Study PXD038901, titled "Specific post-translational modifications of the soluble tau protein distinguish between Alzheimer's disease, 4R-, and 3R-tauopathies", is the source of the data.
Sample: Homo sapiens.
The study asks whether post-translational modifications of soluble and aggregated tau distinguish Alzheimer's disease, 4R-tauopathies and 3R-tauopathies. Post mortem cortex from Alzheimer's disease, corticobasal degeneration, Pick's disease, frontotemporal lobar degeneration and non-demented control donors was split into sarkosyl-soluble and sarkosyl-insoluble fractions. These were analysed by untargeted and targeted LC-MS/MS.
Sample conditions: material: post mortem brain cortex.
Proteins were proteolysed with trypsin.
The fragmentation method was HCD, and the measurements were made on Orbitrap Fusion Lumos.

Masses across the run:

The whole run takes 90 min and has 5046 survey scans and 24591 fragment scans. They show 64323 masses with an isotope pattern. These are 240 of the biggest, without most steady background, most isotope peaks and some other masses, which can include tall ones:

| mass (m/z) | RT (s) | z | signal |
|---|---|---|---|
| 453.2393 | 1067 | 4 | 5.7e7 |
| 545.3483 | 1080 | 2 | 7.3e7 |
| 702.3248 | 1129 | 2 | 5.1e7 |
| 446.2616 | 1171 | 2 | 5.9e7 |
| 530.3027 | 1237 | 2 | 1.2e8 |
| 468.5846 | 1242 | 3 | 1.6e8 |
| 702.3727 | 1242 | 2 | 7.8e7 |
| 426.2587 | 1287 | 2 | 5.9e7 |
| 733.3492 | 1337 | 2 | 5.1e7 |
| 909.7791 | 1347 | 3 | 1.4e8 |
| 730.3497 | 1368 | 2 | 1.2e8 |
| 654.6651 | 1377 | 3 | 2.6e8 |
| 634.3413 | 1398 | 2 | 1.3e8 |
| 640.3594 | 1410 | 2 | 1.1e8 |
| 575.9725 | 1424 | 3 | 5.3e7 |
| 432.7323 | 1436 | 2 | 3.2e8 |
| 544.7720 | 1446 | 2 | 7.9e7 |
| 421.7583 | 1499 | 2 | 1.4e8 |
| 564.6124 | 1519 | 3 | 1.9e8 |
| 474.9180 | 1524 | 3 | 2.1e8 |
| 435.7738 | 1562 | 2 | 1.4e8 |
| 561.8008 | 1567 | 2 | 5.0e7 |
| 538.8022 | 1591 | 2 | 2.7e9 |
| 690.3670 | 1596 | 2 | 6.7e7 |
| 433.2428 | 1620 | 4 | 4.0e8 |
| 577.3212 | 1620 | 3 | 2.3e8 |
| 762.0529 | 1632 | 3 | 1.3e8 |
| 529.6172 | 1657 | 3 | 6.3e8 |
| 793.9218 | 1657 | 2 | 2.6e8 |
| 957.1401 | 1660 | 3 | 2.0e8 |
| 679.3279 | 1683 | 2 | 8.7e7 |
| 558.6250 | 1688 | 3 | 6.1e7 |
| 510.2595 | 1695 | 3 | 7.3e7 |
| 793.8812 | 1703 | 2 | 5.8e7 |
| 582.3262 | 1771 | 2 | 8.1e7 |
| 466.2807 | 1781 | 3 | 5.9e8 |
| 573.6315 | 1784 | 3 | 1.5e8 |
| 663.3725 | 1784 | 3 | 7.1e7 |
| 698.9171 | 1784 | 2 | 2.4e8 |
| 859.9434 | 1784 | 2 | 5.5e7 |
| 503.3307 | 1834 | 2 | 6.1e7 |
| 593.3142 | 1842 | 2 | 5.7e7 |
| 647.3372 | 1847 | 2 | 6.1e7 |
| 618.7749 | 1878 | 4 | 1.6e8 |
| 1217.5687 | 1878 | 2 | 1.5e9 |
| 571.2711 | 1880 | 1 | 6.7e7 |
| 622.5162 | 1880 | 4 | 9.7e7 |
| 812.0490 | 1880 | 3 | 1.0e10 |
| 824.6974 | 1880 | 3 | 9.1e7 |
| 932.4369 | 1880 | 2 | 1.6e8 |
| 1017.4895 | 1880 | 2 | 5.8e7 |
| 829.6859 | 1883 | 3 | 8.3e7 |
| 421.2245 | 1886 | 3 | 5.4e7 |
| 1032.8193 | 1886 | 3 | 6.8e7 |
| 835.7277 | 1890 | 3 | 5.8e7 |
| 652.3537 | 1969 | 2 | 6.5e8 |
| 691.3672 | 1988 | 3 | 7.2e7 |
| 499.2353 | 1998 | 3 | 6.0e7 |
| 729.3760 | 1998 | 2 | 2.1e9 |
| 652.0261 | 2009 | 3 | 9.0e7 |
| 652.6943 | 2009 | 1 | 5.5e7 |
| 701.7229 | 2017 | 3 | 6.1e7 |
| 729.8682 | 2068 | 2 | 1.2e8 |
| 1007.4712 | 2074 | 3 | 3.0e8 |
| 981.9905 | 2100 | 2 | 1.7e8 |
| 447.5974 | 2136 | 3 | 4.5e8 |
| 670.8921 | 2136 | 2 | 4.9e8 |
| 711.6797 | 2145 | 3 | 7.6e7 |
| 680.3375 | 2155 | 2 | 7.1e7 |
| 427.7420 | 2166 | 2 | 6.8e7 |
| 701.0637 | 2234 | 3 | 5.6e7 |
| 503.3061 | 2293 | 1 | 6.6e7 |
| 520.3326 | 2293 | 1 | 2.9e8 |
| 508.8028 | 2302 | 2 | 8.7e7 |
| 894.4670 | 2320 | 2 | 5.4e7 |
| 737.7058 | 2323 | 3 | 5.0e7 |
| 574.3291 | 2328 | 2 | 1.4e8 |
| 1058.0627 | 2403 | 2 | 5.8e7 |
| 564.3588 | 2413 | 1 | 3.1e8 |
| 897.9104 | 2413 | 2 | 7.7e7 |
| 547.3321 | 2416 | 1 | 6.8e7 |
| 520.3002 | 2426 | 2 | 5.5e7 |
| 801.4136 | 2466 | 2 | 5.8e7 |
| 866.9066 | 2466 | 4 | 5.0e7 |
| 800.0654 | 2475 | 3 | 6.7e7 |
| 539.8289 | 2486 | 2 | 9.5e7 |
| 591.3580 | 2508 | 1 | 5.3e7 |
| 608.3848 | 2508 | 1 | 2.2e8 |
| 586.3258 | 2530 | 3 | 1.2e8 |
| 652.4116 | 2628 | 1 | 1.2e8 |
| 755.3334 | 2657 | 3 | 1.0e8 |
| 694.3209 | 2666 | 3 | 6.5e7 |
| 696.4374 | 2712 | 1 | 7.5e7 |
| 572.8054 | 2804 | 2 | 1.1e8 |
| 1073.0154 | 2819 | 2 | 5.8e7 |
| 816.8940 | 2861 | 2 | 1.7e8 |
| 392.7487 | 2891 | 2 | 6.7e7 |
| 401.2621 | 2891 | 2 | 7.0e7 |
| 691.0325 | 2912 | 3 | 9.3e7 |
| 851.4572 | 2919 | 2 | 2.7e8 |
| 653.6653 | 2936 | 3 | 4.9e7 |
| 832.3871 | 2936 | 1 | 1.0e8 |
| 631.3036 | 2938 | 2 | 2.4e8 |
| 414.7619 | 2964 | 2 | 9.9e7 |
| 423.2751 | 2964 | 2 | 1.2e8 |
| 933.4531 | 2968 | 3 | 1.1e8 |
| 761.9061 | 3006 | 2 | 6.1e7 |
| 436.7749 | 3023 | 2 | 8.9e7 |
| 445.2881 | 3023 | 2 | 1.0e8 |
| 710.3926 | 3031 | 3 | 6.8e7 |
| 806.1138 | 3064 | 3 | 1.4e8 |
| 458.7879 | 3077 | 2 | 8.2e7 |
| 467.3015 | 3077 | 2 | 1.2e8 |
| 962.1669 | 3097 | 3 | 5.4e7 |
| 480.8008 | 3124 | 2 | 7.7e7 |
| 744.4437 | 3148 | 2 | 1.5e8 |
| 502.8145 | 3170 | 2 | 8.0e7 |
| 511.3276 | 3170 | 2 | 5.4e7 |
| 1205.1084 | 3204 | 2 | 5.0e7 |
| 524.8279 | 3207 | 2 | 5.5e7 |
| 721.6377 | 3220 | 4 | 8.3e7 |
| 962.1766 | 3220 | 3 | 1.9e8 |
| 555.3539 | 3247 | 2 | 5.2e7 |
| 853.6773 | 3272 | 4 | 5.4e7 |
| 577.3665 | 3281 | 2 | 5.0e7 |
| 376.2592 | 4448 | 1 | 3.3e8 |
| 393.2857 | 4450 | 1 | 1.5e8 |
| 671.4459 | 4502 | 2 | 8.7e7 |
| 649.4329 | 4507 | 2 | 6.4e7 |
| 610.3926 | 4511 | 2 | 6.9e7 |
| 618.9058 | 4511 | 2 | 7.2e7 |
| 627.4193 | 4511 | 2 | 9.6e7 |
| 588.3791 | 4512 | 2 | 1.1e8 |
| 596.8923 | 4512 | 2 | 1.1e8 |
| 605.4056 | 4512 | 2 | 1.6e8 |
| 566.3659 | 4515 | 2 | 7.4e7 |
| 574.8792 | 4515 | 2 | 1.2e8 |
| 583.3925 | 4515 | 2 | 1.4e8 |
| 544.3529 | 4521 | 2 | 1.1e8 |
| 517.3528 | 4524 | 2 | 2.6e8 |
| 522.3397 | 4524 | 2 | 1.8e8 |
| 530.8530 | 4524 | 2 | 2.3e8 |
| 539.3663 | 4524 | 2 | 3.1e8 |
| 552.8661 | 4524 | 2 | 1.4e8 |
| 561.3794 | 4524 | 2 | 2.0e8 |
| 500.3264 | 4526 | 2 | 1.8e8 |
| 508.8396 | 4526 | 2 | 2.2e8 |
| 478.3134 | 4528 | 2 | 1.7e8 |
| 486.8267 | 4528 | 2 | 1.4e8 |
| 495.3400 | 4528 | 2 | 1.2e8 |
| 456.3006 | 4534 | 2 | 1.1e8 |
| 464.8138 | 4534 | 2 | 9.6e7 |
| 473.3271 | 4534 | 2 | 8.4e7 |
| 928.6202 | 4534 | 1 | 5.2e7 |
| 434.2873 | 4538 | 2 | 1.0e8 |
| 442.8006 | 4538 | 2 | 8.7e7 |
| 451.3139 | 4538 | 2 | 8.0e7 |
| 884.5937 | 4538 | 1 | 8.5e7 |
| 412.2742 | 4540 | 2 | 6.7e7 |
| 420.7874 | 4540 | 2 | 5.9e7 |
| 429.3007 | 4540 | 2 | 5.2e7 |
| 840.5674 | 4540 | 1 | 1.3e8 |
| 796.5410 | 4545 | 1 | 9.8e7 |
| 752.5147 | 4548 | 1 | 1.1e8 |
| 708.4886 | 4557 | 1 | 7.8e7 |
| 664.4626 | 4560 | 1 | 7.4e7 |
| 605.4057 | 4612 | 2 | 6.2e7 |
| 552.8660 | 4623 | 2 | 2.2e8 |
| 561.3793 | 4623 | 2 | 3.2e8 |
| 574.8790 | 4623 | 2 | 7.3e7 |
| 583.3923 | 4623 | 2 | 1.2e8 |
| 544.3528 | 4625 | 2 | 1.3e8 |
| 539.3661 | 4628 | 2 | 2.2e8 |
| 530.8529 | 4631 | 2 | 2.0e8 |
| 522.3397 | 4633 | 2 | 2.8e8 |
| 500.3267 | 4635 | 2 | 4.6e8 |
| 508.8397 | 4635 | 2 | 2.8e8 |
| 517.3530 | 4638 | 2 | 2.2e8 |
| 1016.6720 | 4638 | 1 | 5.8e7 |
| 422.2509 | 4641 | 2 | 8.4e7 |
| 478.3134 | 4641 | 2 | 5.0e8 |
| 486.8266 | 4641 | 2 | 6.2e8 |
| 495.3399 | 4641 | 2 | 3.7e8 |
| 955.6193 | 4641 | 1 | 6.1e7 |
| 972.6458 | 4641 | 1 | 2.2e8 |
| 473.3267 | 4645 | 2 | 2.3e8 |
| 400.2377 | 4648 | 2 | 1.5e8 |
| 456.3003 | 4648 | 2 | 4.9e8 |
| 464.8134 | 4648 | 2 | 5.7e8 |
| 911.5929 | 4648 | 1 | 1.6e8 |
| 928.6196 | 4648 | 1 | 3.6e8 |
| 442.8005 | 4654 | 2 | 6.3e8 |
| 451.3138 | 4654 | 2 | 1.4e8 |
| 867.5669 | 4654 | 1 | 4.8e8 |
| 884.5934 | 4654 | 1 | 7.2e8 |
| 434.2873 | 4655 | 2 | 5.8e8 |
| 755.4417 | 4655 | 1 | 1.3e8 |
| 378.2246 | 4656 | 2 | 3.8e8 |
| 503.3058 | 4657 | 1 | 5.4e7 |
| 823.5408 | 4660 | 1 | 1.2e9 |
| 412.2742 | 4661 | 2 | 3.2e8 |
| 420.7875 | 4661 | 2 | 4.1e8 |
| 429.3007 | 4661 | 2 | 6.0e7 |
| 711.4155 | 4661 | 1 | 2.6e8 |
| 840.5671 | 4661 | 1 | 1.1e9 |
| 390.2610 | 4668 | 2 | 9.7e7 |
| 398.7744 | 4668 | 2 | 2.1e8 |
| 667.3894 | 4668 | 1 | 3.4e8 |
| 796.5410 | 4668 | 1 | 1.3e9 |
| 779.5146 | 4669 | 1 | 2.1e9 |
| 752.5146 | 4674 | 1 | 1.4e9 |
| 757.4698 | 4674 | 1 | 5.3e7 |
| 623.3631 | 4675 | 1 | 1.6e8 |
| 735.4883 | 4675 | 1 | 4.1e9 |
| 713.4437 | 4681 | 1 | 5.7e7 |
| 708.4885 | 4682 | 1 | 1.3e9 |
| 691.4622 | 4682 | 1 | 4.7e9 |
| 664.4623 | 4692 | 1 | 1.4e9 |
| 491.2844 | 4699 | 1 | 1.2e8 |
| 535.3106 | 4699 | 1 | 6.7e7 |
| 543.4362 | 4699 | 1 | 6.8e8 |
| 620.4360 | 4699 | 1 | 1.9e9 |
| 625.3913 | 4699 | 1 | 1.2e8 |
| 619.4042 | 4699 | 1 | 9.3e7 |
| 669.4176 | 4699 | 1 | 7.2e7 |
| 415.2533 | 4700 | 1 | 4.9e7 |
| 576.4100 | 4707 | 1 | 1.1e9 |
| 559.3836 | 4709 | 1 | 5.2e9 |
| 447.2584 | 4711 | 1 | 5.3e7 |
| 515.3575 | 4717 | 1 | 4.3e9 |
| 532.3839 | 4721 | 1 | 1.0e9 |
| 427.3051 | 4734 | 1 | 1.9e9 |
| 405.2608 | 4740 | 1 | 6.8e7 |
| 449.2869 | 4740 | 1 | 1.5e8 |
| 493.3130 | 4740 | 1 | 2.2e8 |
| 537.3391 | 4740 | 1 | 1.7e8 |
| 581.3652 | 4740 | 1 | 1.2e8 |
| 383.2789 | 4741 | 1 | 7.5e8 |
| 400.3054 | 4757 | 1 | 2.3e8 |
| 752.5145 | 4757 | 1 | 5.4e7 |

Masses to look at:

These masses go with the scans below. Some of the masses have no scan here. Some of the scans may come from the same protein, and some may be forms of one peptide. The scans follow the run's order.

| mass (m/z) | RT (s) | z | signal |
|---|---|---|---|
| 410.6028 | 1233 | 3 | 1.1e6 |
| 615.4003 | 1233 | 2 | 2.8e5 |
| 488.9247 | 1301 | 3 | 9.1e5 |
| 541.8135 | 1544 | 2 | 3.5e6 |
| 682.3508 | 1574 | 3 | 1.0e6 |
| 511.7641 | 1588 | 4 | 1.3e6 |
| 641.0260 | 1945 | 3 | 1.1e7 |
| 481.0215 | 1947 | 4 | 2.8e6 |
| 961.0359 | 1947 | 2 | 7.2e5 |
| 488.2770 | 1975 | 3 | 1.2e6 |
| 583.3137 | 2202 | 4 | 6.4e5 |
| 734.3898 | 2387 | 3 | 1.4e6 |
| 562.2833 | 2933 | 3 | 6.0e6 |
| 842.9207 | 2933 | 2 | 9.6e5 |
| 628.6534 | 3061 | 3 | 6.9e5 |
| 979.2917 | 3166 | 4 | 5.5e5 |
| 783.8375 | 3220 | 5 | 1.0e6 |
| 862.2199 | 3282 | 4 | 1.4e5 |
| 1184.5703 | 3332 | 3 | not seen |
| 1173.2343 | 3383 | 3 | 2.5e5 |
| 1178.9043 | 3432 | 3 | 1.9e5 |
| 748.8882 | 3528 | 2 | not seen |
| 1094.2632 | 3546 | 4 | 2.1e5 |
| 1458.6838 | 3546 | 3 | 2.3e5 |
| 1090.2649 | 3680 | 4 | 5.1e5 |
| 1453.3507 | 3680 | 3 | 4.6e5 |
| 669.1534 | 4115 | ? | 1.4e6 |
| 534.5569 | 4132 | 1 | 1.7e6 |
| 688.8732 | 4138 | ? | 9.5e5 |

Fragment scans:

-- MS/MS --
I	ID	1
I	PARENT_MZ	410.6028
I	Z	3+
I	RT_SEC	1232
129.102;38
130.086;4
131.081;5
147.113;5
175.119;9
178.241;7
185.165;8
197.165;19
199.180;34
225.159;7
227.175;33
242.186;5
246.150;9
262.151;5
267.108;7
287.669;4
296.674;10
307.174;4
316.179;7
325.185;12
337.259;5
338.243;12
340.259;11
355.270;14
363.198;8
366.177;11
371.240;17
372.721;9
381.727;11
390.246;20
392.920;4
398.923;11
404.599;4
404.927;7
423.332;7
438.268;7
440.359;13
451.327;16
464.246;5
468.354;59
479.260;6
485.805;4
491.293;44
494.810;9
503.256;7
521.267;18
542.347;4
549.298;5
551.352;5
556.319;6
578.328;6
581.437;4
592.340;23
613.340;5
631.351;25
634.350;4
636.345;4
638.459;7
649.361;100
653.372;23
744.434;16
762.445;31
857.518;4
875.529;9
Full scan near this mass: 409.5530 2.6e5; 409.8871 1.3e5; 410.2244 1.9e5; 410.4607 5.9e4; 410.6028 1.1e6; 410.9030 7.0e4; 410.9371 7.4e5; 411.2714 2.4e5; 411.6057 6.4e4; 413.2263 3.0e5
Identified fragments:
y1-H2O 129.102
y1-NH3 130.086
y1 147.113
LL-CO internal 199.180
b2-NH3 225.159
LL internal 227.175
b2 242.186
y4++ 246.150
y5-H2O++ 287.669
y5++ 296.674
y6-H2O++ 316.179
y6++ 325.185
b3-H2O 337.259
b3-NH3 338.243
LLI internal 340.259
b3 355.270
y7-H2O++ 372.721
y7++ 381.727
y3 390.246
parent-H2O+++ 404.599
parent-NH3+++ 404.927
y8++ 438.268
a4 440.359
b4-NH3 451.327
b4 468.354
y9-H2O++ 485.805
y4 491.293
y9++ 494.810
b10++ 542.347
y10++ 551.352
b5 581.437
y5 592.340
y6-H2O 631.351
b6 638.459
y6 649.361
y7-H2O 744.434
y7 762.445
y8-H2O 857.518
y8 875.529
Potential peptides:
#1 KLLIIGTTSRK (confidence 0.99)
Source protein: Vesicle-fusing ATPase (NSF, P46459)
Likely also present: LVEHVPGQPVR/3 at m/z 410.90, with y1 175.119, y3 371.240, b4 479.260, y5 556.319, b5 578.328, y6 653.372

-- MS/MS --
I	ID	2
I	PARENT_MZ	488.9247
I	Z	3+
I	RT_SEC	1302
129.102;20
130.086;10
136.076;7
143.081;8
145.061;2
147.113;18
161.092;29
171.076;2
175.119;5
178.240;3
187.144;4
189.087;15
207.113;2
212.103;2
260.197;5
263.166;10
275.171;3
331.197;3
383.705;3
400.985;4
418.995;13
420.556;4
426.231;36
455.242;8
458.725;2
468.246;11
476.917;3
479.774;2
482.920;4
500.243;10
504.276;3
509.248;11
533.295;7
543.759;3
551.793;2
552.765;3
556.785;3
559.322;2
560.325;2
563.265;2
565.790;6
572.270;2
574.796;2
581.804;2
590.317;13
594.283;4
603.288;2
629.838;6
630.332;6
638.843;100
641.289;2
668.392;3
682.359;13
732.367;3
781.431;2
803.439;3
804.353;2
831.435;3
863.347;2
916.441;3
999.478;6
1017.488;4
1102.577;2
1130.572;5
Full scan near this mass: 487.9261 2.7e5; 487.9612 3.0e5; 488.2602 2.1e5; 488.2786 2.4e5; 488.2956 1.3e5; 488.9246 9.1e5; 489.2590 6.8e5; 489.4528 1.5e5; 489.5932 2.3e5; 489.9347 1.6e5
Identified fragments:
y1-H2O 129.102
y1-NH3 130.086
imm. Y 136.076
y1 147.113
a2 161.092
b2-H2O 171.076
b2 189.087
PN internal 212.103
y2 260.197
y10+++ 426.231
y11+++ 455.242
parent-H2O+++ 482.920
y8++ 533.295
b9-H2O++ 543.759
b9++ 552.765
y9-NH3++ 581.804
y9++ 590.317
b10-H2O++ 594.283
b10++ 603.288
y10-H2O++ 629.838
y10-NH3++ 630.332
y10++ 638.843
y11++ 682.359
Potential peptides:
#1 TSPNHRYTFTLK (confidence 0.99)
Source protein: Vesicle-fusing ATPase (NSF, P46459)

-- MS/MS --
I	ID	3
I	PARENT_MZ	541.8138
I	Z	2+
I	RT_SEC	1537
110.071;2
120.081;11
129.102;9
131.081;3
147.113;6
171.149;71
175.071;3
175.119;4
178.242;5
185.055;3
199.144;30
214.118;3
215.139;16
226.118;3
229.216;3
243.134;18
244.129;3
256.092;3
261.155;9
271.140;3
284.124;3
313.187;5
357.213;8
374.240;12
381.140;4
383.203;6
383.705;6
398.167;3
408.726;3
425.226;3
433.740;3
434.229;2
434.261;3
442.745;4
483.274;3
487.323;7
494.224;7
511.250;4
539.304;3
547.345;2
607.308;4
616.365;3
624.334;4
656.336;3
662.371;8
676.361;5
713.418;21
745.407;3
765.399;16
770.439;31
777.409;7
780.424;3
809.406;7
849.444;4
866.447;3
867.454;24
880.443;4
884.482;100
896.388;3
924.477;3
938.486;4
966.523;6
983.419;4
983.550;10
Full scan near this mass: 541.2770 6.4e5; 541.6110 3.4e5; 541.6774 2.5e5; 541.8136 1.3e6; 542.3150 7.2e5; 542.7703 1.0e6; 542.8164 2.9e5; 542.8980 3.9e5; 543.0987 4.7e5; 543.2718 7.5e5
Identified fragments:
y1-H2O 129.102
y1 147.113
a2 171.149
b2 199.144
VN internal 214.118
EI-CO internal 215.139
EI internal 243.134
y2-NH3 244.129
y2 261.155
VNG internal 271.140
GPE internal 284.124
b3 313.187
y6++ 357.213
y3 374.240
NGPE internal 398.167
y8-H2O++ 433.740
y8-NH3++ 434.229
y8++ 442.745
y9-H2O++ 483.274
y4 487.323
y5 616.365
y6 713.418
y7 770.439
y8-NH3 867.454
y8 884.482
y9-NH3 966.523
y9 983.550
Potential peptides:
#1 VVNGPEILNK (confidence 0.99)
Source protein: Vesicle-fusing ATPase (NSF, P46459)

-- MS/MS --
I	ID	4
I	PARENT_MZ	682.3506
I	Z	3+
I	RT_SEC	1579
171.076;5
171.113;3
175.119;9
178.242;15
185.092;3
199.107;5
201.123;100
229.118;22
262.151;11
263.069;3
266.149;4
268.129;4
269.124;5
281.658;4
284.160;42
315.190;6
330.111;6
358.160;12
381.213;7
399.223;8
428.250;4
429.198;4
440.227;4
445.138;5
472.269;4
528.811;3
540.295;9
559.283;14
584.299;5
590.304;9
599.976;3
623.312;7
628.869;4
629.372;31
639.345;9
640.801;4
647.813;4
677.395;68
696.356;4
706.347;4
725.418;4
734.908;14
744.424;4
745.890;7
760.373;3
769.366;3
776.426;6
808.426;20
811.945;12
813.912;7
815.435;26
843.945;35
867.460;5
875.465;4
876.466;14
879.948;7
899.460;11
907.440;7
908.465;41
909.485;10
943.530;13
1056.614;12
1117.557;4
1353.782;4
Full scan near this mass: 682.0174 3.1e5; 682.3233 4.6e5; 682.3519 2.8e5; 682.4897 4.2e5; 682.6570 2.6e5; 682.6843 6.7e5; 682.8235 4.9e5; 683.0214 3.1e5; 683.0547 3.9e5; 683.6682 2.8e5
Identified fragments:
y1 175.119
PS internal 185.092
a2 201.123
b2 229.118
M(ox)D internal 263.069
y6++ 315.190
b3 358.160
LKGE internal 428.250
b4 429.198
y9++ 472.269
y10++ 528.811
y12++ 628.869
y6 629.372
y13++ 677.395
y14++ 734.908
y15-CH4SO++ 776.426
y15++ 808.426
y16-CH4SO++ 811.945
y8 815.435
y16++ 843.945
y17-CH4SO++ 876.466
y17-H2O++ 899.460
y17++ 908.465
y9 943.530
y10 1056.614
y13 1353.782
Potential peptides:
#1 DIEAM(ox)DPSILKGEPATGKR with an M+1 precursor (confidence 0.99)
Source protein: Vesicle-fusing ATPase (NSF, P46459)

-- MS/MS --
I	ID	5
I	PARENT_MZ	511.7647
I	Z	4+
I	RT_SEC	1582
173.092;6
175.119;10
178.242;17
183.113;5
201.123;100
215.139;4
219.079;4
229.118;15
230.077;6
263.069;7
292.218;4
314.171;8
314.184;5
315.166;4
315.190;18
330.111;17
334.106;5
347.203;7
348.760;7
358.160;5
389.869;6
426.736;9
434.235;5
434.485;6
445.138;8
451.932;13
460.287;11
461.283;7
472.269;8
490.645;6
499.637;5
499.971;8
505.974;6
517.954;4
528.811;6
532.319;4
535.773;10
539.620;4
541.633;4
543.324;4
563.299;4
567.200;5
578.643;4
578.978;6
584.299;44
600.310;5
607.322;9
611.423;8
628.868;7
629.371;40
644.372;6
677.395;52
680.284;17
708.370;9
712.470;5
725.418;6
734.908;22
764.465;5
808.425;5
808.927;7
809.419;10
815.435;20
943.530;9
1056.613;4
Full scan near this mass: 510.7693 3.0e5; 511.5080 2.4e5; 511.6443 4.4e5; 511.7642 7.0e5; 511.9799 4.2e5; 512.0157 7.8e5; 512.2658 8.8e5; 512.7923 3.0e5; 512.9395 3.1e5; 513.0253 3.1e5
Identified fragments:
AT internal 173.092
y1 175.119
a2 201.123
AM(ox) internal 219.079
b2 229.118
M(ox)D internal 263.069
IEA internal 314.171
KGE internal 315.166
y6++ 315.190
AM(ox)D internal 334.106
b3 358.160
y13+++ 451.932
y4 461.283
y9++ 472.269
y10++ 528.811
y5 532.319
y12++ 628.868
y6 629.371
y13++ 677.395
y14++ 734.908
y15++ 808.425
y15++ iso1 808.927
y8 815.435
y9 943.530
y10 1056.613
Potential peptides:
#1 DIEAM(ox)DPSILKGEPATGKR (confidence 0.99)
Source protein: Vesicle-fusing ATPase (NSF, P46459)

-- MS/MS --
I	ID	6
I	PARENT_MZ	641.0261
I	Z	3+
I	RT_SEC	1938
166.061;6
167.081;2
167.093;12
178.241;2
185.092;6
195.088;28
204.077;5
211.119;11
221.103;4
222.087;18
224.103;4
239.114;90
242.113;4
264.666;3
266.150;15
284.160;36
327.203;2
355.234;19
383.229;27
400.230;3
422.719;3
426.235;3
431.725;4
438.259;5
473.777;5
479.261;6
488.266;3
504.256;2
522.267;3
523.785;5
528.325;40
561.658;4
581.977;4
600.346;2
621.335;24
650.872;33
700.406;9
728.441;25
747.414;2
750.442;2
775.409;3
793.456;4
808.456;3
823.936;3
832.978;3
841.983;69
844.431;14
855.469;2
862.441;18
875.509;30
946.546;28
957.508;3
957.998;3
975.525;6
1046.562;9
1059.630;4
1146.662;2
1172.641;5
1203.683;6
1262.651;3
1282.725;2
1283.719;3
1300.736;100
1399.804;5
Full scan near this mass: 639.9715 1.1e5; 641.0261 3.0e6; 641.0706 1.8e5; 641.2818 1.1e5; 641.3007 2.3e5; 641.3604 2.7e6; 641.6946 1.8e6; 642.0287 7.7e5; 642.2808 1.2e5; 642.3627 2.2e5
Identified fragments:
PS-H2O internal 167.081
PS internal 185.092
a2 211.119
b2-H2O 221.103
PGS-H2O internal 224.103
b2 239.114
PGS internal 242.113
y4++ 264.666
PSV-H2O internal 266.150
PSV internal 284.160
PSVV internal 383.229
b9-H2O++ 422.719
SLPQ internal 426.235
b9++ 431.725
y7++ 438.259
y8++ 473.777
b10-H2O++ 479.261
b10++ 488.266
b5-H2O 504.256
b5 522.267
b11++ 523.785
y4 528.325
y16+++ 561.658
b6 621.335
y12++ 650.872
y13++ 700.406
y6 728.441
a8 747.414
b8 775.409
y15++ 793.456
y16-H2O++ 832.978
y16++ 841.983
b9-H2O 844.431
b9 862.441
y7 875.509
y8 946.546
b10-H2O 957.508
b10 975.525
b11 1046.562
y9 1059.630
y10 1146.662
y11 1203.683
b13-H2O 1262.651
y12-H2O 1282.725
y12-NH3 1283.719
y12 1300.736
y13 1399.804
Potential peptides:
#1 THPSVVPGSIAFSLPQRK (confidence 0.99)
Source protein: Vesicle-fusing ATPase (NSF, P46459)

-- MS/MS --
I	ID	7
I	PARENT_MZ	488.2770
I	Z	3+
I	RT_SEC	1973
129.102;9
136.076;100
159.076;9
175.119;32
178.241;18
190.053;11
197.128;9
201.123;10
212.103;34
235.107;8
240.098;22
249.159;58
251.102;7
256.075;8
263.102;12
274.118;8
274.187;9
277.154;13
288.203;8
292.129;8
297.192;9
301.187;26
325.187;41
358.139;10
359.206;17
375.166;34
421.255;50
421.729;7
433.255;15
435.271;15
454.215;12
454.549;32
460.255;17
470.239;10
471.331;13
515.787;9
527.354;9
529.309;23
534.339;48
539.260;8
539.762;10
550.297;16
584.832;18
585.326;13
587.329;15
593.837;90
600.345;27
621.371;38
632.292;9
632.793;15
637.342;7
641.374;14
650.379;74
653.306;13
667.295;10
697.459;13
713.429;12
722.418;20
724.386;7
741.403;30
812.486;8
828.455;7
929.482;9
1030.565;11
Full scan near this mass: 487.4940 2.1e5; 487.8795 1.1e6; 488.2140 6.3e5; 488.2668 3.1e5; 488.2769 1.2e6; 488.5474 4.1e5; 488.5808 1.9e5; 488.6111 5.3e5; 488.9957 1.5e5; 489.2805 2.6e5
Identified fragments:
imm. Y 136.076
y1 175.119
SL internal 201.123
PN internal 212.103
a2 249.159
y2 274.187
b2 277.154
y3 421.255
b7++ 421.729
b3 433.255
y9++ 515.787
y4 534.339
y10-H2O++ 584.832
y10-NH3++ 585.326
y10++ 593.837
y5 621.371
y11-H2O++ 641.374
y11++ 650.379
y6 722.418
b6 741.403
b8 929.482
y9 1030.565
Potential peptides:
#1 YLRPPNTSLFVR (confidence 0.99)
Source protein: Serine/arginine-rich splicing factor 10 (SRSF10, O75494)

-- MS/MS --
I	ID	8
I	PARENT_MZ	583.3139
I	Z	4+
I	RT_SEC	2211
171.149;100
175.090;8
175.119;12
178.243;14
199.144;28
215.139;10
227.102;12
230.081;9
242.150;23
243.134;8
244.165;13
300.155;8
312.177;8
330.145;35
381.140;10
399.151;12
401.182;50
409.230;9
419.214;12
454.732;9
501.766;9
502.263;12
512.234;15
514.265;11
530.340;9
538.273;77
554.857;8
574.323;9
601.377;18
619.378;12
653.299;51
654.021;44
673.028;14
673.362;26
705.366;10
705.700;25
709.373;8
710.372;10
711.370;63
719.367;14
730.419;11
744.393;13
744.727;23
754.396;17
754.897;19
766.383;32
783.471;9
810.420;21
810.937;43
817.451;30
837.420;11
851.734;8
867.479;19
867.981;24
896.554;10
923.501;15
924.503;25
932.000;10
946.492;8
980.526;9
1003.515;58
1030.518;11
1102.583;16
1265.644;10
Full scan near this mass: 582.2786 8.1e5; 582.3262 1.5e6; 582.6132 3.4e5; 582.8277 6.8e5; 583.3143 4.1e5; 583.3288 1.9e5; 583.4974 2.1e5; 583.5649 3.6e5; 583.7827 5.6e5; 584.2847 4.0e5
Identified fragments:
a2 171.149
b2 199.144
EI-CO internal 215.139
PE internal 227.102
EI internal 243.134
N(deam)GPE internal 399.151
y7++ 409.230
y9++ 502.263
y4 530.340
y5 601.377
y17+++ 654.021
y18+++ 673.028
y18+++ iso1 673.362
b7 710.372
y19+++ 711.370
y6 730.419
y20+++ 744.393
y20+++ iso1 744.727
y13++ 754.396
y13++ iso1 754.897
y14++ 810.937
y7 817.451
y15++ 867.479
y15++ iso1 867.981
y16++ 932.000
y8 946.492
y17++ 980.526
y9 1003.515
y10 1102.583
y11 1265.644
Potential peptides:
#1 VVN(deam)GPEILNKYVGESEANIRK (confidence 0.95)
Source protein: Vesicle-fusing ATPase (NSF, P46459)

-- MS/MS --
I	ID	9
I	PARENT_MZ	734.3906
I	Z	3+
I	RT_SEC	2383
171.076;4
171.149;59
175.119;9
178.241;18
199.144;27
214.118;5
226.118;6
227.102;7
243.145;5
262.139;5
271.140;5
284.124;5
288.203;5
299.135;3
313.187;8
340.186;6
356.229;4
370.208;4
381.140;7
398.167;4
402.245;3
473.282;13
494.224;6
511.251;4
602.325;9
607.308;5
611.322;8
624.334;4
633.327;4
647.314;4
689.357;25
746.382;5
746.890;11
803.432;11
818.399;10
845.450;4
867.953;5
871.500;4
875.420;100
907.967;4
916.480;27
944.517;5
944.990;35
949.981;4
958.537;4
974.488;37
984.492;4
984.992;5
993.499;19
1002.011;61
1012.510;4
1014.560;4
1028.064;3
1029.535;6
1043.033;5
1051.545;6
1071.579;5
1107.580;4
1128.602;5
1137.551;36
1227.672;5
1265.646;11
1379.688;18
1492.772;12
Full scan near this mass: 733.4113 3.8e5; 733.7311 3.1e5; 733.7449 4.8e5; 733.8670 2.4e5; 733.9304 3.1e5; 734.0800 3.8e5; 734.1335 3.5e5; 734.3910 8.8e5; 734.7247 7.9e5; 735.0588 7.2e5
Compared with scan 3, this peptide measures about 1118.54 Da heavier. Recurring here: scan 3's b2 and b3. Moved by the same mass, divided by the ion's charge: scan 3's y1 to 1265.646 (y11 here), y2 to 1379.688 (y12 here), y3 to 1492.772 (y13 here), y6++ to 916.480 (y16++ here), y8++ to 1002.011 (y18++ here).
Identified fragments:
a2 171.149
y1 175.119
b2 199.144
VN internal 214.118
PE internal 227.102
NK internal 243.145
VNG internal 271.140
GPE internal 284.124
y2 288.203
b3 313.187
PEI internal 340.186
LNK internal 356.229
b4 370.208
NGPE internal 398.167
y3 402.245
y4 473.282
y5 602.325
y11++ 633.327
y6 689.357
y13++ 746.890
y14++ 803.432
y7 818.399
y15++ 867.953
y8 875.420
y16-NH3++ 907.967
y16++ 916.480
y17++ 944.990
y9 974.488
y18-NH3++ 993.499
y18++ 1002.011
y19-NH3++ 1043.033
y19++ 1051.545
y10 1137.551
b11 1227.672
y11 1265.646
y12 1379.688
y13 1492.772
Potential peptides:
#1 VVNGPEILNKYVGESEANIR (confidence 0.99)
Source protein: Vesicle-fusing ATPase (NSF, P46459)

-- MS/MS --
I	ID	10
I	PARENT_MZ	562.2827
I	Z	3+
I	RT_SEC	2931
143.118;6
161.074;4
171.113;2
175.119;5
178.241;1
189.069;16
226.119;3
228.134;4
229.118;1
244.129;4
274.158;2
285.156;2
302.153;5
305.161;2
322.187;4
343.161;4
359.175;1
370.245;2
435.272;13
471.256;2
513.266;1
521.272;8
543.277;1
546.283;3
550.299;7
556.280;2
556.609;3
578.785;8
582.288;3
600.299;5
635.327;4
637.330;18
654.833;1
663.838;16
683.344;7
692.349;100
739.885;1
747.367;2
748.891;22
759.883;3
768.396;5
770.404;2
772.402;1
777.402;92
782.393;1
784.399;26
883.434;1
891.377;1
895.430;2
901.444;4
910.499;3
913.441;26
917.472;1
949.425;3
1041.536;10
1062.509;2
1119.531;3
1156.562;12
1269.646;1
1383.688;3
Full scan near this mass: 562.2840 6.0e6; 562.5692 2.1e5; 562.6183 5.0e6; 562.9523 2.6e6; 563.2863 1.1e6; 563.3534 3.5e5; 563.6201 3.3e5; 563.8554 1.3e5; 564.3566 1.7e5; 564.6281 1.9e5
Identified fragments:
GI-CO internal 143.118
a2 161.074
GI internal 171.113
y1 175.119
b2 189.069
GIG internal 228.134
LD internal 229.118
DK internal 244.129
a3 274.158
GIGG internal 285.156
b3 302.153
y2-NH3 305.161
y2 322.187
GGLD internal 343.161
b4 359.175
y3 435.272
y8++ 521.272
y4 550.299
parent-H2O+++ 556.280
parent-NH3+++ 556.609
y9++ 578.785
y10++ 635.327
y5 637.330
y11-H2O++ 654.833
y11++ 663.838
y12-H2O++ 683.344
y12++ 692.349
y13-H2O++ 739.885
y13++ 748.891
y14-H2O++ 768.396
b8 772.402
y14++ 777.402
y6 784.399
b9-H2O 883.434
y7-H2O 895.430
b9 901.444
y7 913.441
y8 1041.536
y9 1156.562
y10 1269.646
y12 1383.688
Potential peptides:
#1 MGIGGLDKEFSDIFR (confidence 0.99)
Source protein: Vesicle-fusing ATPase (NSF, P46459)

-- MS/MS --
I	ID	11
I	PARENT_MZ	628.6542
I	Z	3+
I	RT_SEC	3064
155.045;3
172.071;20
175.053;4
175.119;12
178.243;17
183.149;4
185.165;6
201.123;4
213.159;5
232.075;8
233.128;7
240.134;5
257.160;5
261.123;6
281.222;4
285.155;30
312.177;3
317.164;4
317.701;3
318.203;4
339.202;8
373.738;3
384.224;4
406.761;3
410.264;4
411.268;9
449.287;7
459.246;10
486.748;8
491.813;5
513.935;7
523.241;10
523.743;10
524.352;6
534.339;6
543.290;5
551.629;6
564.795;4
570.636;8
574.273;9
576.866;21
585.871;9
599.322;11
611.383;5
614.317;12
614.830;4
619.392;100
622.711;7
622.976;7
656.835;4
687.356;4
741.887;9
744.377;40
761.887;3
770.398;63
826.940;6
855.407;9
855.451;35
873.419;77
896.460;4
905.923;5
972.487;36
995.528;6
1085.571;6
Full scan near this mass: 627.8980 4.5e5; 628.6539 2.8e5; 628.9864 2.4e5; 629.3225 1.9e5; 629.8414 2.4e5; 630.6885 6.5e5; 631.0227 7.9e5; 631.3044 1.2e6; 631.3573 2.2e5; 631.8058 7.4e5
Identified fragments:
b1 175.053
y1 175.119
b2 232.075
GIGG internal 285.155
a3 317.164
y13+++ 513.935
y14+++ 551.629
y15+++ 570.636
y9++ 599.322
parent-NH3+++ 622.976
y10++ 656.835
y12++ 741.887
y13-NH3++ 761.887
y13++ 770.398
y14++ 826.940
y15++ 855.451
Potential peptides:
#1 (carb)-MGIGGLDKEFSDIFRR (confidence 0.40)
Source protein: Vesicle-fusing ATPase (NSF, P46459), if the peptide is right

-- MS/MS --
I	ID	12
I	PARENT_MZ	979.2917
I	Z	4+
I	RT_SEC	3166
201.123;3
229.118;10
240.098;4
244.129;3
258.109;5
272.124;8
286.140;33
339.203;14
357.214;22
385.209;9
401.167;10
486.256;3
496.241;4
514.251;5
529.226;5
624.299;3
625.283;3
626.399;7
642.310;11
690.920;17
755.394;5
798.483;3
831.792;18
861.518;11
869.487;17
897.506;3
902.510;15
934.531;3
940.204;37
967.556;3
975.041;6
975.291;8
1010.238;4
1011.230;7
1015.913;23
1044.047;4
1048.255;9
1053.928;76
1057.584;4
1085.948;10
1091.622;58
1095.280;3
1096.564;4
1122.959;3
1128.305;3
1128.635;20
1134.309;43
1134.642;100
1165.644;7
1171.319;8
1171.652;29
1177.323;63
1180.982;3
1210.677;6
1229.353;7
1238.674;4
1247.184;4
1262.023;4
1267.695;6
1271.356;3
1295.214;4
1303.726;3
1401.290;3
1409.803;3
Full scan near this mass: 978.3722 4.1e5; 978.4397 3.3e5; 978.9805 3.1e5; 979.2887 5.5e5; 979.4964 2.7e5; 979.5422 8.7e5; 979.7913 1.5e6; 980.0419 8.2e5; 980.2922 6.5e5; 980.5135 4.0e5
Identified fragments:
a2 201.123
b2 229.118
EQ-H2O internal 240.098
EQ internal 258.109
DGV internal 272.124
b3 286.140
y3-H2O 357.214
b4 385.209
DGVE internal 401.167
a5 486.256
b5-H2O 496.241
b5 514.251
b6-H2O 624.299
b6-NH3 625.283
y11++ 626.399
b6 642.310
y12++ 690.920
b7 755.394
y7 798.483
y22+++ 831.792
y15++ 861.518
y23+++ 869.487
y24+++ 902.510
y25+++ 940.204
y17++ 967.556
parent-NH3++++ 975.041
parent-NH3++++ iso1 975.291
y27+++ 1015.913
y28+++ 1053.928
y29+++ 1091.622
b10 1096.564
y30+++ 1134.309
y30+++ iso1 1134.642
y31+++ 1177.323
y33+++ 1229.353
y22-NH3++ 1238.674
y22++ 1247.184
y34+++ 1267.695
y23-NH3++ 1295.214
y23++ 1303.726
y25-NH3++ 1401.290
y25++ 1409.803
Potential peptides:
#1 IDGVEQLNNILVIGMTNRPDLIDEALLRPGRLEVK (confidence 0.99)
Source protein: Vesicle-fusing ATPase (NSF, P46459)

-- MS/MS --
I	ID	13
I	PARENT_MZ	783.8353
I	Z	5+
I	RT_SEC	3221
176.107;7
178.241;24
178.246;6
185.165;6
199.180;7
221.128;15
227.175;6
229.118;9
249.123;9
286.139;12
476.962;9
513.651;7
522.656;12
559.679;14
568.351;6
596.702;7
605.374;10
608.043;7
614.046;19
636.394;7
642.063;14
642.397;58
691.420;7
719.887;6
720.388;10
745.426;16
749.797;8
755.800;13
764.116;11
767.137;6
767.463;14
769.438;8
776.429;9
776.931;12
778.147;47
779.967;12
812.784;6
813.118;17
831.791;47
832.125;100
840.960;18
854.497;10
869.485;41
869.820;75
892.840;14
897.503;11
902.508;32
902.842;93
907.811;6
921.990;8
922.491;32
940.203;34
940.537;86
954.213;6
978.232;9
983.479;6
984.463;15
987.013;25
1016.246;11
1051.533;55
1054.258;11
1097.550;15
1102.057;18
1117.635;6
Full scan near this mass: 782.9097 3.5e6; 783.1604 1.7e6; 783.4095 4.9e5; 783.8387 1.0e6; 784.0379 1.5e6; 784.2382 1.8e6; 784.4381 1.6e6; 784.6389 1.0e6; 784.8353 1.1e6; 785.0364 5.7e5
Identified fragments:
b2 229.118
b3 286.139
y21+++ 812.784
y21+++ iso1 813.118
y22+++ 831.791
y22+++ iso1 832.125
y23+++ 869.485
y23+++ iso1 869.820
y24+++ 902.508
y24+++ iso1 902.842
y25+++ 940.203
y25+++ iso1 940.537
b9 984.463
y27+++ 1016.246
y28+++ 1054.258
b10 1097.550
Potential peptides:
#1 IDGVEQLNN(deam)ILVIGMTNRPDLIDEALLRPGRLEVK (confidence 0.25)
#2 IDGVEQLN(deam)NILVIGMTNRPDLIDEALLRPGRLEVK (confidence 0.15)
#3 IDGVEQLNNILVIGMTNRPDLIDEALLRPGRLEVK with an M+1 precursor (confidence 0.05)
Source protein: Vesicle-fusing ATPase (NSF, P46459), if the peptide is right

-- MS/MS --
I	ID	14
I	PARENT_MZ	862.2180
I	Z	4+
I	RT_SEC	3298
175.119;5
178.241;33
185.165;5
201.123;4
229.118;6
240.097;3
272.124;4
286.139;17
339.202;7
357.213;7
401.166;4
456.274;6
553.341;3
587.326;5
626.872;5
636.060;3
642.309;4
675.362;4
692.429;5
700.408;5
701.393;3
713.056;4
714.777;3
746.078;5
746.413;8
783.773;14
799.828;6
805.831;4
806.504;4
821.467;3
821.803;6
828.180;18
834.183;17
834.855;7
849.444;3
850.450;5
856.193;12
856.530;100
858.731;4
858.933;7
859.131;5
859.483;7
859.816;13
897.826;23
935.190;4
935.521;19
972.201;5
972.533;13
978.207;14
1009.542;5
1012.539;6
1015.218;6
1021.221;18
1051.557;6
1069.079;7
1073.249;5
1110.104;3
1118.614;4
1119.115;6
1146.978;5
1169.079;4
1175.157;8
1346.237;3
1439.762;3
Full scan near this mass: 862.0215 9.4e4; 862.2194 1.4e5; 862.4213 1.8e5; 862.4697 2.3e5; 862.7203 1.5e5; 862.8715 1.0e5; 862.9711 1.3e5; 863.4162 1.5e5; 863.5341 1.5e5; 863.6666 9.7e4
Against scan 12, the neutral mass is about 468.29 Da lighter. The peaks in common include that scan's b2, b3 and b6. Shifted by that mass, divided by the ion's charge: that scan's y28+++ to 897.826 (y24+++ here), y29+++ to 935.521 (y25+++ here), y30+++ to 978.207 (y26+++ here), y31+++ to 1021.221 (y27+++ here), y33+++ to 1073.249 (y29+++ here).
Identified fragments:
y1 175.119
a2 201.123
b2 229.118
DGV internal 272.124
b3 286.139
DGVE internal 401.166
y8++ 456.274
y11++ 626.872
b6 642.309
y18+++ 675.362
y19+++ 713.056
y20+++ 746.078
y20+++ iso1 746.413
y21+++ 783.773
y22+++ 821.467
y22+++ iso1 821.803
y23+++ 859.483
y23+++ iso1 859.816
y24+++ 897.826
y25+++ 935.521
y26+++ 978.207
y9-NH3 1009.542
y18++ 1012.539
y27+++ 1021.221
y19++ 1069.079
y29+++ 1073.249
y20-NH3++ 1110.104
y20++ 1118.614
y20++ iso1 1119.115
y21++ 1175.157
y24++ 1346.237
Potential peptides:
#1 IDGVEQLN(deam)NILVIGMTNRPDLIDEALLRPGR (confidence 0.55)
#2 IDGVEQLNN(deam)ILVIGMTNRPDLIDEALLRPGR (confidence 0.40)
Too few site-determining ions to place the modification firmly.
Source protein: Vesicle-fusing ATPase (NSF, P46459)

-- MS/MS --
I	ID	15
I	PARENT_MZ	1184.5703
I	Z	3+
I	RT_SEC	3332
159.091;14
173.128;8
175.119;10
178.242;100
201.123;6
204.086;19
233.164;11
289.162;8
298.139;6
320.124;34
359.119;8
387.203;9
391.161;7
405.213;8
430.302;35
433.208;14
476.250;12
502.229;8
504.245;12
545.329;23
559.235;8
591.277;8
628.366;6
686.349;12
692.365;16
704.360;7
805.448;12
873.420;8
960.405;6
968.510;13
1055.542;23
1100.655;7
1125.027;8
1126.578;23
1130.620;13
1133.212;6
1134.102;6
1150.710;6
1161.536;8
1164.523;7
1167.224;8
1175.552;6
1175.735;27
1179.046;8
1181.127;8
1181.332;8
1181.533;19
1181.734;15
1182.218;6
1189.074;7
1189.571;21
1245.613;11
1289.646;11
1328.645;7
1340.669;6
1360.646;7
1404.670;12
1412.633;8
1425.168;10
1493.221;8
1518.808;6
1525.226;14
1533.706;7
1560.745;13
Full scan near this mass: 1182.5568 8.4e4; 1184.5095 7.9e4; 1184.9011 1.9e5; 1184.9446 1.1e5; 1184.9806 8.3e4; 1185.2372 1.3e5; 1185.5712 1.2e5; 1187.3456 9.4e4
Identified fragments:
b3 320.124
END internal 359.119
a4 405.213
y4 430.302
b4 433.208
y8-NH3++ 476.250
b5 504.245
y5 545.329
b6 591.277
y6-CH4SO 628.366
b7-H2O 686.349
y6 692.365
b7 704.360
y7 805.448
y8 968.510
y9 1055.542
y20++ 1125.027
y10 1126.578
b11 1175.552
y21++ 1189.074
y22++ 1245.613
y11 1289.646
y12-CH4SO 1340.669
y12 1404.670
y13 1533.706
Potential peptides:
#1 GDFLASLENDIKPAFGTNQEDYASYIM(ox)N(deam)GIIK (confidence 0.99)
Source protein: Vesicle-fusing ATPase (NSF, P46459)

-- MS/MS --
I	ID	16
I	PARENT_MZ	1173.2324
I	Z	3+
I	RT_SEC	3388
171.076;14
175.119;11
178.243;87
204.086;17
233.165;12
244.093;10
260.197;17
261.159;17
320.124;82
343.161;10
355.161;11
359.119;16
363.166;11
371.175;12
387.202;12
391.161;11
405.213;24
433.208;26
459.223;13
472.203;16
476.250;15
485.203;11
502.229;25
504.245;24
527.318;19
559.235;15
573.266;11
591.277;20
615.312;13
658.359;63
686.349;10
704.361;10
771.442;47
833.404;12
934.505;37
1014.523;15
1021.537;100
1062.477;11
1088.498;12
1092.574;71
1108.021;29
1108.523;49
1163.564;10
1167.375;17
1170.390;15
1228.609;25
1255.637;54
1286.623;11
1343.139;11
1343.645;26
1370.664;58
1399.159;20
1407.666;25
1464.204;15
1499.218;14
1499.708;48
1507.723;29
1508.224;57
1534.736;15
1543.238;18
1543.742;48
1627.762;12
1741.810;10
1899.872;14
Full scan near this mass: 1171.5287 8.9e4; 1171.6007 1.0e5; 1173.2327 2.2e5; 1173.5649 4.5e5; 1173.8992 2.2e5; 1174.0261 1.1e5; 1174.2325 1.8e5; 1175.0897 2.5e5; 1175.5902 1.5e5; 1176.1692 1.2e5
Against scan 15, this peptide measures about 34.01 Da lighter. Shared peaks include that scan's b3, b4, b5, b6 and b7. Shifted by that mass: that scan's y6 to 658.359, y7 to 771.442, y8 to 934.505, y9 to 1021.537, y10 to 1092.574.
Identified fragments:
FL-CO internal 233.165
EN internal 244.093
y2 260.197
FL internal 261.159
b3 320.124
NDI internal 343.161
END internal 359.119
a4 405.213
b4 433.208
LEND internal 472.203
a5 476.250
YASY internal 485.203
b5 504.245
y5 527.318
b6-H2O 573.266
b6 591.277
y6 658.359
b7-H2O 686.349
b7 704.361
y7 771.442
b8 833.404
y8 934.505
y9 1021.537
b10 1062.477
y10 1092.574
y20++ 1108.021
y20++ iso1 1108.523
y21-NH3++ 1163.564
y22++ 1228.609
y11 1255.637
b12-NH3 1286.623
y24++ 1343.139
y24++ iso1 1343.645
y12 1370.664
y25-NH3++ 1399.159
y25++ 1407.666
y26++ 1464.204
y27-NH3++ 1499.218
y13 1499.708
y27++ 1507.723
y27++ iso1 1508.224
y28-NH3++ 1534.736
y28++ 1543.238
y28++ iso1 1543.742
y14 1627.762
y15 1741.810
y17 1899.872
Potential peptides:
#1 GDFLASLENDIKPAFGTNQEDYASYIMN(-nh3)GIIK (confidence 0.70)
Source protein: Vesicle-fusing ATPase (NSF, P46459), if the peptide is right

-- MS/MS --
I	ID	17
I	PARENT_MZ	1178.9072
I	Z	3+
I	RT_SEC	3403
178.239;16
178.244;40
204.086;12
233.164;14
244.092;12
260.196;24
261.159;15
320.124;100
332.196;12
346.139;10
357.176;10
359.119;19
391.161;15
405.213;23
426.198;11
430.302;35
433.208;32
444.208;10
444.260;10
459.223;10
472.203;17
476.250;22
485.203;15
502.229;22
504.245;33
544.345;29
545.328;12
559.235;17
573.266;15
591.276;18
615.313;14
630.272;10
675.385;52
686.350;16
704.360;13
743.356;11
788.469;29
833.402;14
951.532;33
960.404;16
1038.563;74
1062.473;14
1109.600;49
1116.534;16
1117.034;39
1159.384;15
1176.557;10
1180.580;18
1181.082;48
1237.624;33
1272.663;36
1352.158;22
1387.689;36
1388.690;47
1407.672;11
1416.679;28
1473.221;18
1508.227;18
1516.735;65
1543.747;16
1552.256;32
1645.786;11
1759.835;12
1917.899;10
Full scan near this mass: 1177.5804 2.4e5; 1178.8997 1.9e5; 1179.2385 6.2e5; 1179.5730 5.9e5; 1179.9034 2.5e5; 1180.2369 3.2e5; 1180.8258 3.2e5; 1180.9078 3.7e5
Against scan 15, the neutral mass is about 16.99 Da lighter. Recurring here: scan 15's b3, b4, b5, b6, b7 and y4. Moved by the same mass: that scan's y6 to 675.385, y7 to 788.469, y8 to 951.532, y9 to 1038.563, y10 to 1109.600.
Identified fragments:
FL-CO internal 233.164
EN internal 244.092
y2 260.196
FL internal 261.159
b3 320.124
FLA internal 332.196
LEN internal 357.176
END internal 359.119
a4 405.213
y4 430.302
b4 433.208
SLEN internal 444.208
KPAF internal 444.260
LEND internal 472.203
a5 476.250
YASY internal 485.203
b5 504.245
y5 544.345
b6-H2O 573.266
b6 591.276
y6 675.385
b7-H2O 686.350
b7 704.360
y7 788.469
b8 833.402
y8 951.532
y9 1038.563
b10 1062.473
y10 1109.600
y20++ 1116.534
y20++ iso1 1117.034
y21++ 1180.580
y21++ iso1 1181.082
y11 1272.663
y12 1387.689
y12 iso1 1388.690
y25-NH3++ 1407.672
y13 1516.735
Potential peptides:
#1 GDFLASLENDIKPAFGTNQEDYASYIMNGIIK (confidence 0.99)
Source protein: Vesicle-fusing ATPase (NSF, P46459)

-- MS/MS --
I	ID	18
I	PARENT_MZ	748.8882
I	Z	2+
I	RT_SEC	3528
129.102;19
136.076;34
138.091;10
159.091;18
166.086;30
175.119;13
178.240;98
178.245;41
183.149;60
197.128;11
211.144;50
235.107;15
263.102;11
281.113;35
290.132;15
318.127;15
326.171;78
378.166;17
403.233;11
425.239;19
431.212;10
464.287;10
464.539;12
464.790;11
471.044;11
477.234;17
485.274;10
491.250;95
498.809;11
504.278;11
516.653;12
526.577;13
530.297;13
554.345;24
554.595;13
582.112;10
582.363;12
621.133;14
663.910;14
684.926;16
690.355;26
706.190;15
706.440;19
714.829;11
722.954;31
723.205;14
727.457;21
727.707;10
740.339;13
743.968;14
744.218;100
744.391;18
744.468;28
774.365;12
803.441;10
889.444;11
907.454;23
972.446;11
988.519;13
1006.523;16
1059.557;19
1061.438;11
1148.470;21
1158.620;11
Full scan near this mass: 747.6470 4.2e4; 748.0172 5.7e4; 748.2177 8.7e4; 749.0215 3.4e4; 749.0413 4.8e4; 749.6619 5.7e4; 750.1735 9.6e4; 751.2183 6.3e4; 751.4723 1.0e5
Identified fragments:
imm. Y 136.076
y1 166.086
y2-H2O 263.102
y2 281.113
PLD internal 326.171
DVY internal 378.166
PIVD internal 425.239
VDVY internal 477.234
y4 491.250
b5 530.297
b7 744.391
b8-H2O 889.444
b8 907.454
b9-H2O 988.519
b9 1006.523
Potential peptides:
#1 YGPIVDVYVPLDF (confidence 0.99)
Source protein: Serine/arginine-rich splicing factor 10 (SRSF10, O75494)

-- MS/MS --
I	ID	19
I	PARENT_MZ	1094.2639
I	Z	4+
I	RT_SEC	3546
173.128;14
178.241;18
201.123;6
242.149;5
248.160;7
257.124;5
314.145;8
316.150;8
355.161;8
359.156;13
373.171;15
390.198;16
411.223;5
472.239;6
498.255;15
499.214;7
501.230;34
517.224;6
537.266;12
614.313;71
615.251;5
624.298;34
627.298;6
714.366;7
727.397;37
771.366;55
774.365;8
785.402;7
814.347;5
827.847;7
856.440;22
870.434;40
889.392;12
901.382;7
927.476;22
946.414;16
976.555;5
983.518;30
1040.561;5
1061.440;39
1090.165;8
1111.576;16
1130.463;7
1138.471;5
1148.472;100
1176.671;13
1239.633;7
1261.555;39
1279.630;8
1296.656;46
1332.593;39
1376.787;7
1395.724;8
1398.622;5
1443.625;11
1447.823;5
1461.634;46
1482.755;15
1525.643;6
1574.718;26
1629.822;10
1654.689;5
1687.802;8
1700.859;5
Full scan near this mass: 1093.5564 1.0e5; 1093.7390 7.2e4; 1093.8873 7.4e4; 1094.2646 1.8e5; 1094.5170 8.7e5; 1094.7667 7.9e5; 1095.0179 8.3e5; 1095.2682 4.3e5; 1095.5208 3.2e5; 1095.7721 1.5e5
Identified fragments:
a2 173.128
b2 201.123
NQA internal 314.145
b3 316.150
y3-NH3 373.171
y3 390.198
b5-H2O 499.214
b5 517.224
y4 537.266
y5 624.298
y6 771.366
b15++ 827.847
y7 870.434
b16++ 901.382
y8 983.518
y9 1111.576
y10 1239.633
y11-NH3 1279.630
y11 1296.656
y12 1395.724
y13 1482.755
b14 1525.643
y14 1629.822
b15 1654.689
y15 1700.859
Potential peptides:
#1 SIDSNPYDTDKM(ox)AAEFIQQFNNQAFSVGQQLVFSFNEK (confidence 0.99)
Source protein: Vesicle-fusing ATPase (NSF, P46459)

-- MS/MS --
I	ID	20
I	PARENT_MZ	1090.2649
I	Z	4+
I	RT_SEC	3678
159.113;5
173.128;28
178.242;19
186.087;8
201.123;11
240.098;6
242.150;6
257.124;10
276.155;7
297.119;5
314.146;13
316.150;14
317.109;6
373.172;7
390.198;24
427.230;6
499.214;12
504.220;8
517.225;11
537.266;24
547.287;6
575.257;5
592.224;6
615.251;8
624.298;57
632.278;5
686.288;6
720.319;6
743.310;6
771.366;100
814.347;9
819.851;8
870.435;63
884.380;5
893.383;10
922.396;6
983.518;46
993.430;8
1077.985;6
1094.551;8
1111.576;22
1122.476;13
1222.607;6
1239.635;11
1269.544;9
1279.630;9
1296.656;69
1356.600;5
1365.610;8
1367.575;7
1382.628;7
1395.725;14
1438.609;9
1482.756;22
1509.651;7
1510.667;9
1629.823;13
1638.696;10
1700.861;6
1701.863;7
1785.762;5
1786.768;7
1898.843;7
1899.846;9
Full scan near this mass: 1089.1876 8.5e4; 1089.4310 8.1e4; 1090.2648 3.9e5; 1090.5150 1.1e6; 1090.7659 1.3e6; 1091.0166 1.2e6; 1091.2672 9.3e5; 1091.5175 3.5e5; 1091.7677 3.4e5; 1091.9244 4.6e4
Relative to scan 19, the neutral mass is about 16.00 Da lighter. Recurring here: that scan's y8, y9, y10, y11, y12, y13, y14 and y15. Moved by the same mass, divided by the ion's charge: that scan's b14 to 1509.651, b15 to 1638.696, b15++ to 819.851, b16++ to 893.383.
Identified fragments:
a2 173.128
GQ internal 186.087
b2 201.123
IQ internal 242.150
QQ internal 257.124
y2 276.155
NQA internal 314.146
b3 316.150
DSN internal 317.109
y3-NH3 373.172
y3 390.198
GQQL internal 427.230
b5-H2O 499.214
QFNN internal 504.220
b5 517.225
y4 537.266
y9-H2O++ 547.287
PYDTD internal 592.224
y5 624.298
PYDTDK internal 720.319
y6 771.366
b15++ 819.851
y7 870.435
b16-H2O++ 884.380
b16++ 893.383
y8 983.518
b19++ 1077.985
y9-NH3 1094.551
y9 1111.576
y10-NH3 1222.607
y10 1239.635
y11-NH3 1279.630
y11 1296.656
b24-NH3++ 1356.600
b12 1367.575
y12 1395.725
b13 1438.609
y13 1482.756
b14 1509.651
b14 iso1 1510.667
y14 1629.823
b15 1638.696
y15 1700.861
y15 iso1 1701.863
b16 1785.762
b16 iso1 1786.768
b17 1898.843
b17 iso1 1899.846
Potential peptides:
#1 SIDSNPYDTDKMAAEFIQQFNNQAFSVGQQLVFSFNEK (confidence 0.99)
Source protein: Vesicle-fusing ATPase (NSF, P46459)

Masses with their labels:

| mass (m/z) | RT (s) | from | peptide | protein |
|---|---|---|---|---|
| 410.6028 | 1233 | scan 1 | KLLIIGTTSRK | NSF |
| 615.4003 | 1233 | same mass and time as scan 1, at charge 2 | KLLIIGTTSRK | NSF |
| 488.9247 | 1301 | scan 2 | TSPNHRYTFTLK | NSF |
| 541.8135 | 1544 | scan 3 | VVNGPEILNK | NSF |
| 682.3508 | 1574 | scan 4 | DIEAM(ox)DPSILKGEPATGKR with an M+1 precursor | NSF |
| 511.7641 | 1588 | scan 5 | DIEAM(ox)DPSILKGEPATGKR | NSF |
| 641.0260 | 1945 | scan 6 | THPSVVPGSIAFSLPQRK | NSF |
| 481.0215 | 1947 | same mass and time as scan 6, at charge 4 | THPSVVPGSIAFSLPQRK | NSF |
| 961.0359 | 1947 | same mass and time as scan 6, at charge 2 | THPSVVPGSIAFSLPQRK | NSF |
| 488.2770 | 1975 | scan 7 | YLRPPNTSLFVR | SRSF10 |
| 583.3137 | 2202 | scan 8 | VVN(deam)GPEILNKYVGESEANIRK | NSF |
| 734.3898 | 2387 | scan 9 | VVNGPEILNKYVGESEANIR | NSF |
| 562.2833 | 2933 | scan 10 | MGIGGLDKEFSDIFR | NSF |
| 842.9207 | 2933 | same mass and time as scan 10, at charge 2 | MGIGGLDKEFSDIFR | NSF |
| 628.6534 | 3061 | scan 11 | (carb)-MGIGGLDKEFSDIFRR (only a guess) | NSF, if the peptide is right |
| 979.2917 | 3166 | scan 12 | IDGVEQLNNILVIGMTNRPDLIDEALLRPGRLEVK | NSF |
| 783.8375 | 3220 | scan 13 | IDGVEQLNN(deam)ILVIGMTNRPDLIDEALLRPGRLEVK (only a guess) | NSF, if the peptide is right |
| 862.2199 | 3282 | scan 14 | IDGVEQLN(deam)NILVIGMTNRPDLIDEALLRPGR (site uncertain) | NSF |
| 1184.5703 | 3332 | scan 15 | GDFLASLENDIKPAFGTNQEDYASYIM(ox)N(deam)GIIK | NSF |
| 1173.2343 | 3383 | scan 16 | GDFLASLENDIKPAFGTNQEDYASYIMN(-nh3)GIIK (uncertain) | NSF, if the peptide is right |
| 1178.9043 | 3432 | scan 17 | GDFLASLENDIKPAFGTNQEDYASYIMNGIIK | NSF |
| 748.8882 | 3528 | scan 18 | YGPIVDVYVPLDF | SRSF10 |
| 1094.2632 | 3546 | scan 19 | SIDSNPYDTDKM(ox)AAEFIQQFNNQAFSVGQQLVFSFNEK | NSF |
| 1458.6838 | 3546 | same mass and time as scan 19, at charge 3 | SIDSNPYDTDKM(ox)AAEFIQQFNNQAFSVGQQLVFSFNEK | NSF |
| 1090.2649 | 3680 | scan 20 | SIDSNPYDTDKMAAEFIQQFNNQAFSVGQQLVFSFNEK | NSF |
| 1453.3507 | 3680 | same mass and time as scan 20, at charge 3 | SIDSNPYDTDKMAAEFIQQFNNQAFSVGQQLVFSFNEK | NSF |
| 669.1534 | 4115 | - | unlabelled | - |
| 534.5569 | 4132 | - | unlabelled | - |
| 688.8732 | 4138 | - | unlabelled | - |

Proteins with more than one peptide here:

- Scans 1, 2, 3, 4, 5, 6, 8, 9, 10, 12, 14, 15, 17, 19 and 20: 12 peptides of Vesicle-fusing ATPase (NSF, P46459). These scans cover residues 39-68, 106-143, 151-169, 218-232, 284-304, 358-392, 478-509 and 639-649 of its 744 residues. Scans 11, 13 and 16 may belong here too.
- Scans 7 and 18: 2 peptides of Serine/arginine-rich splicing factor 10 (SRSF10, O75494). These scans cover residues 4-15 and 33-45 of its 262 residues.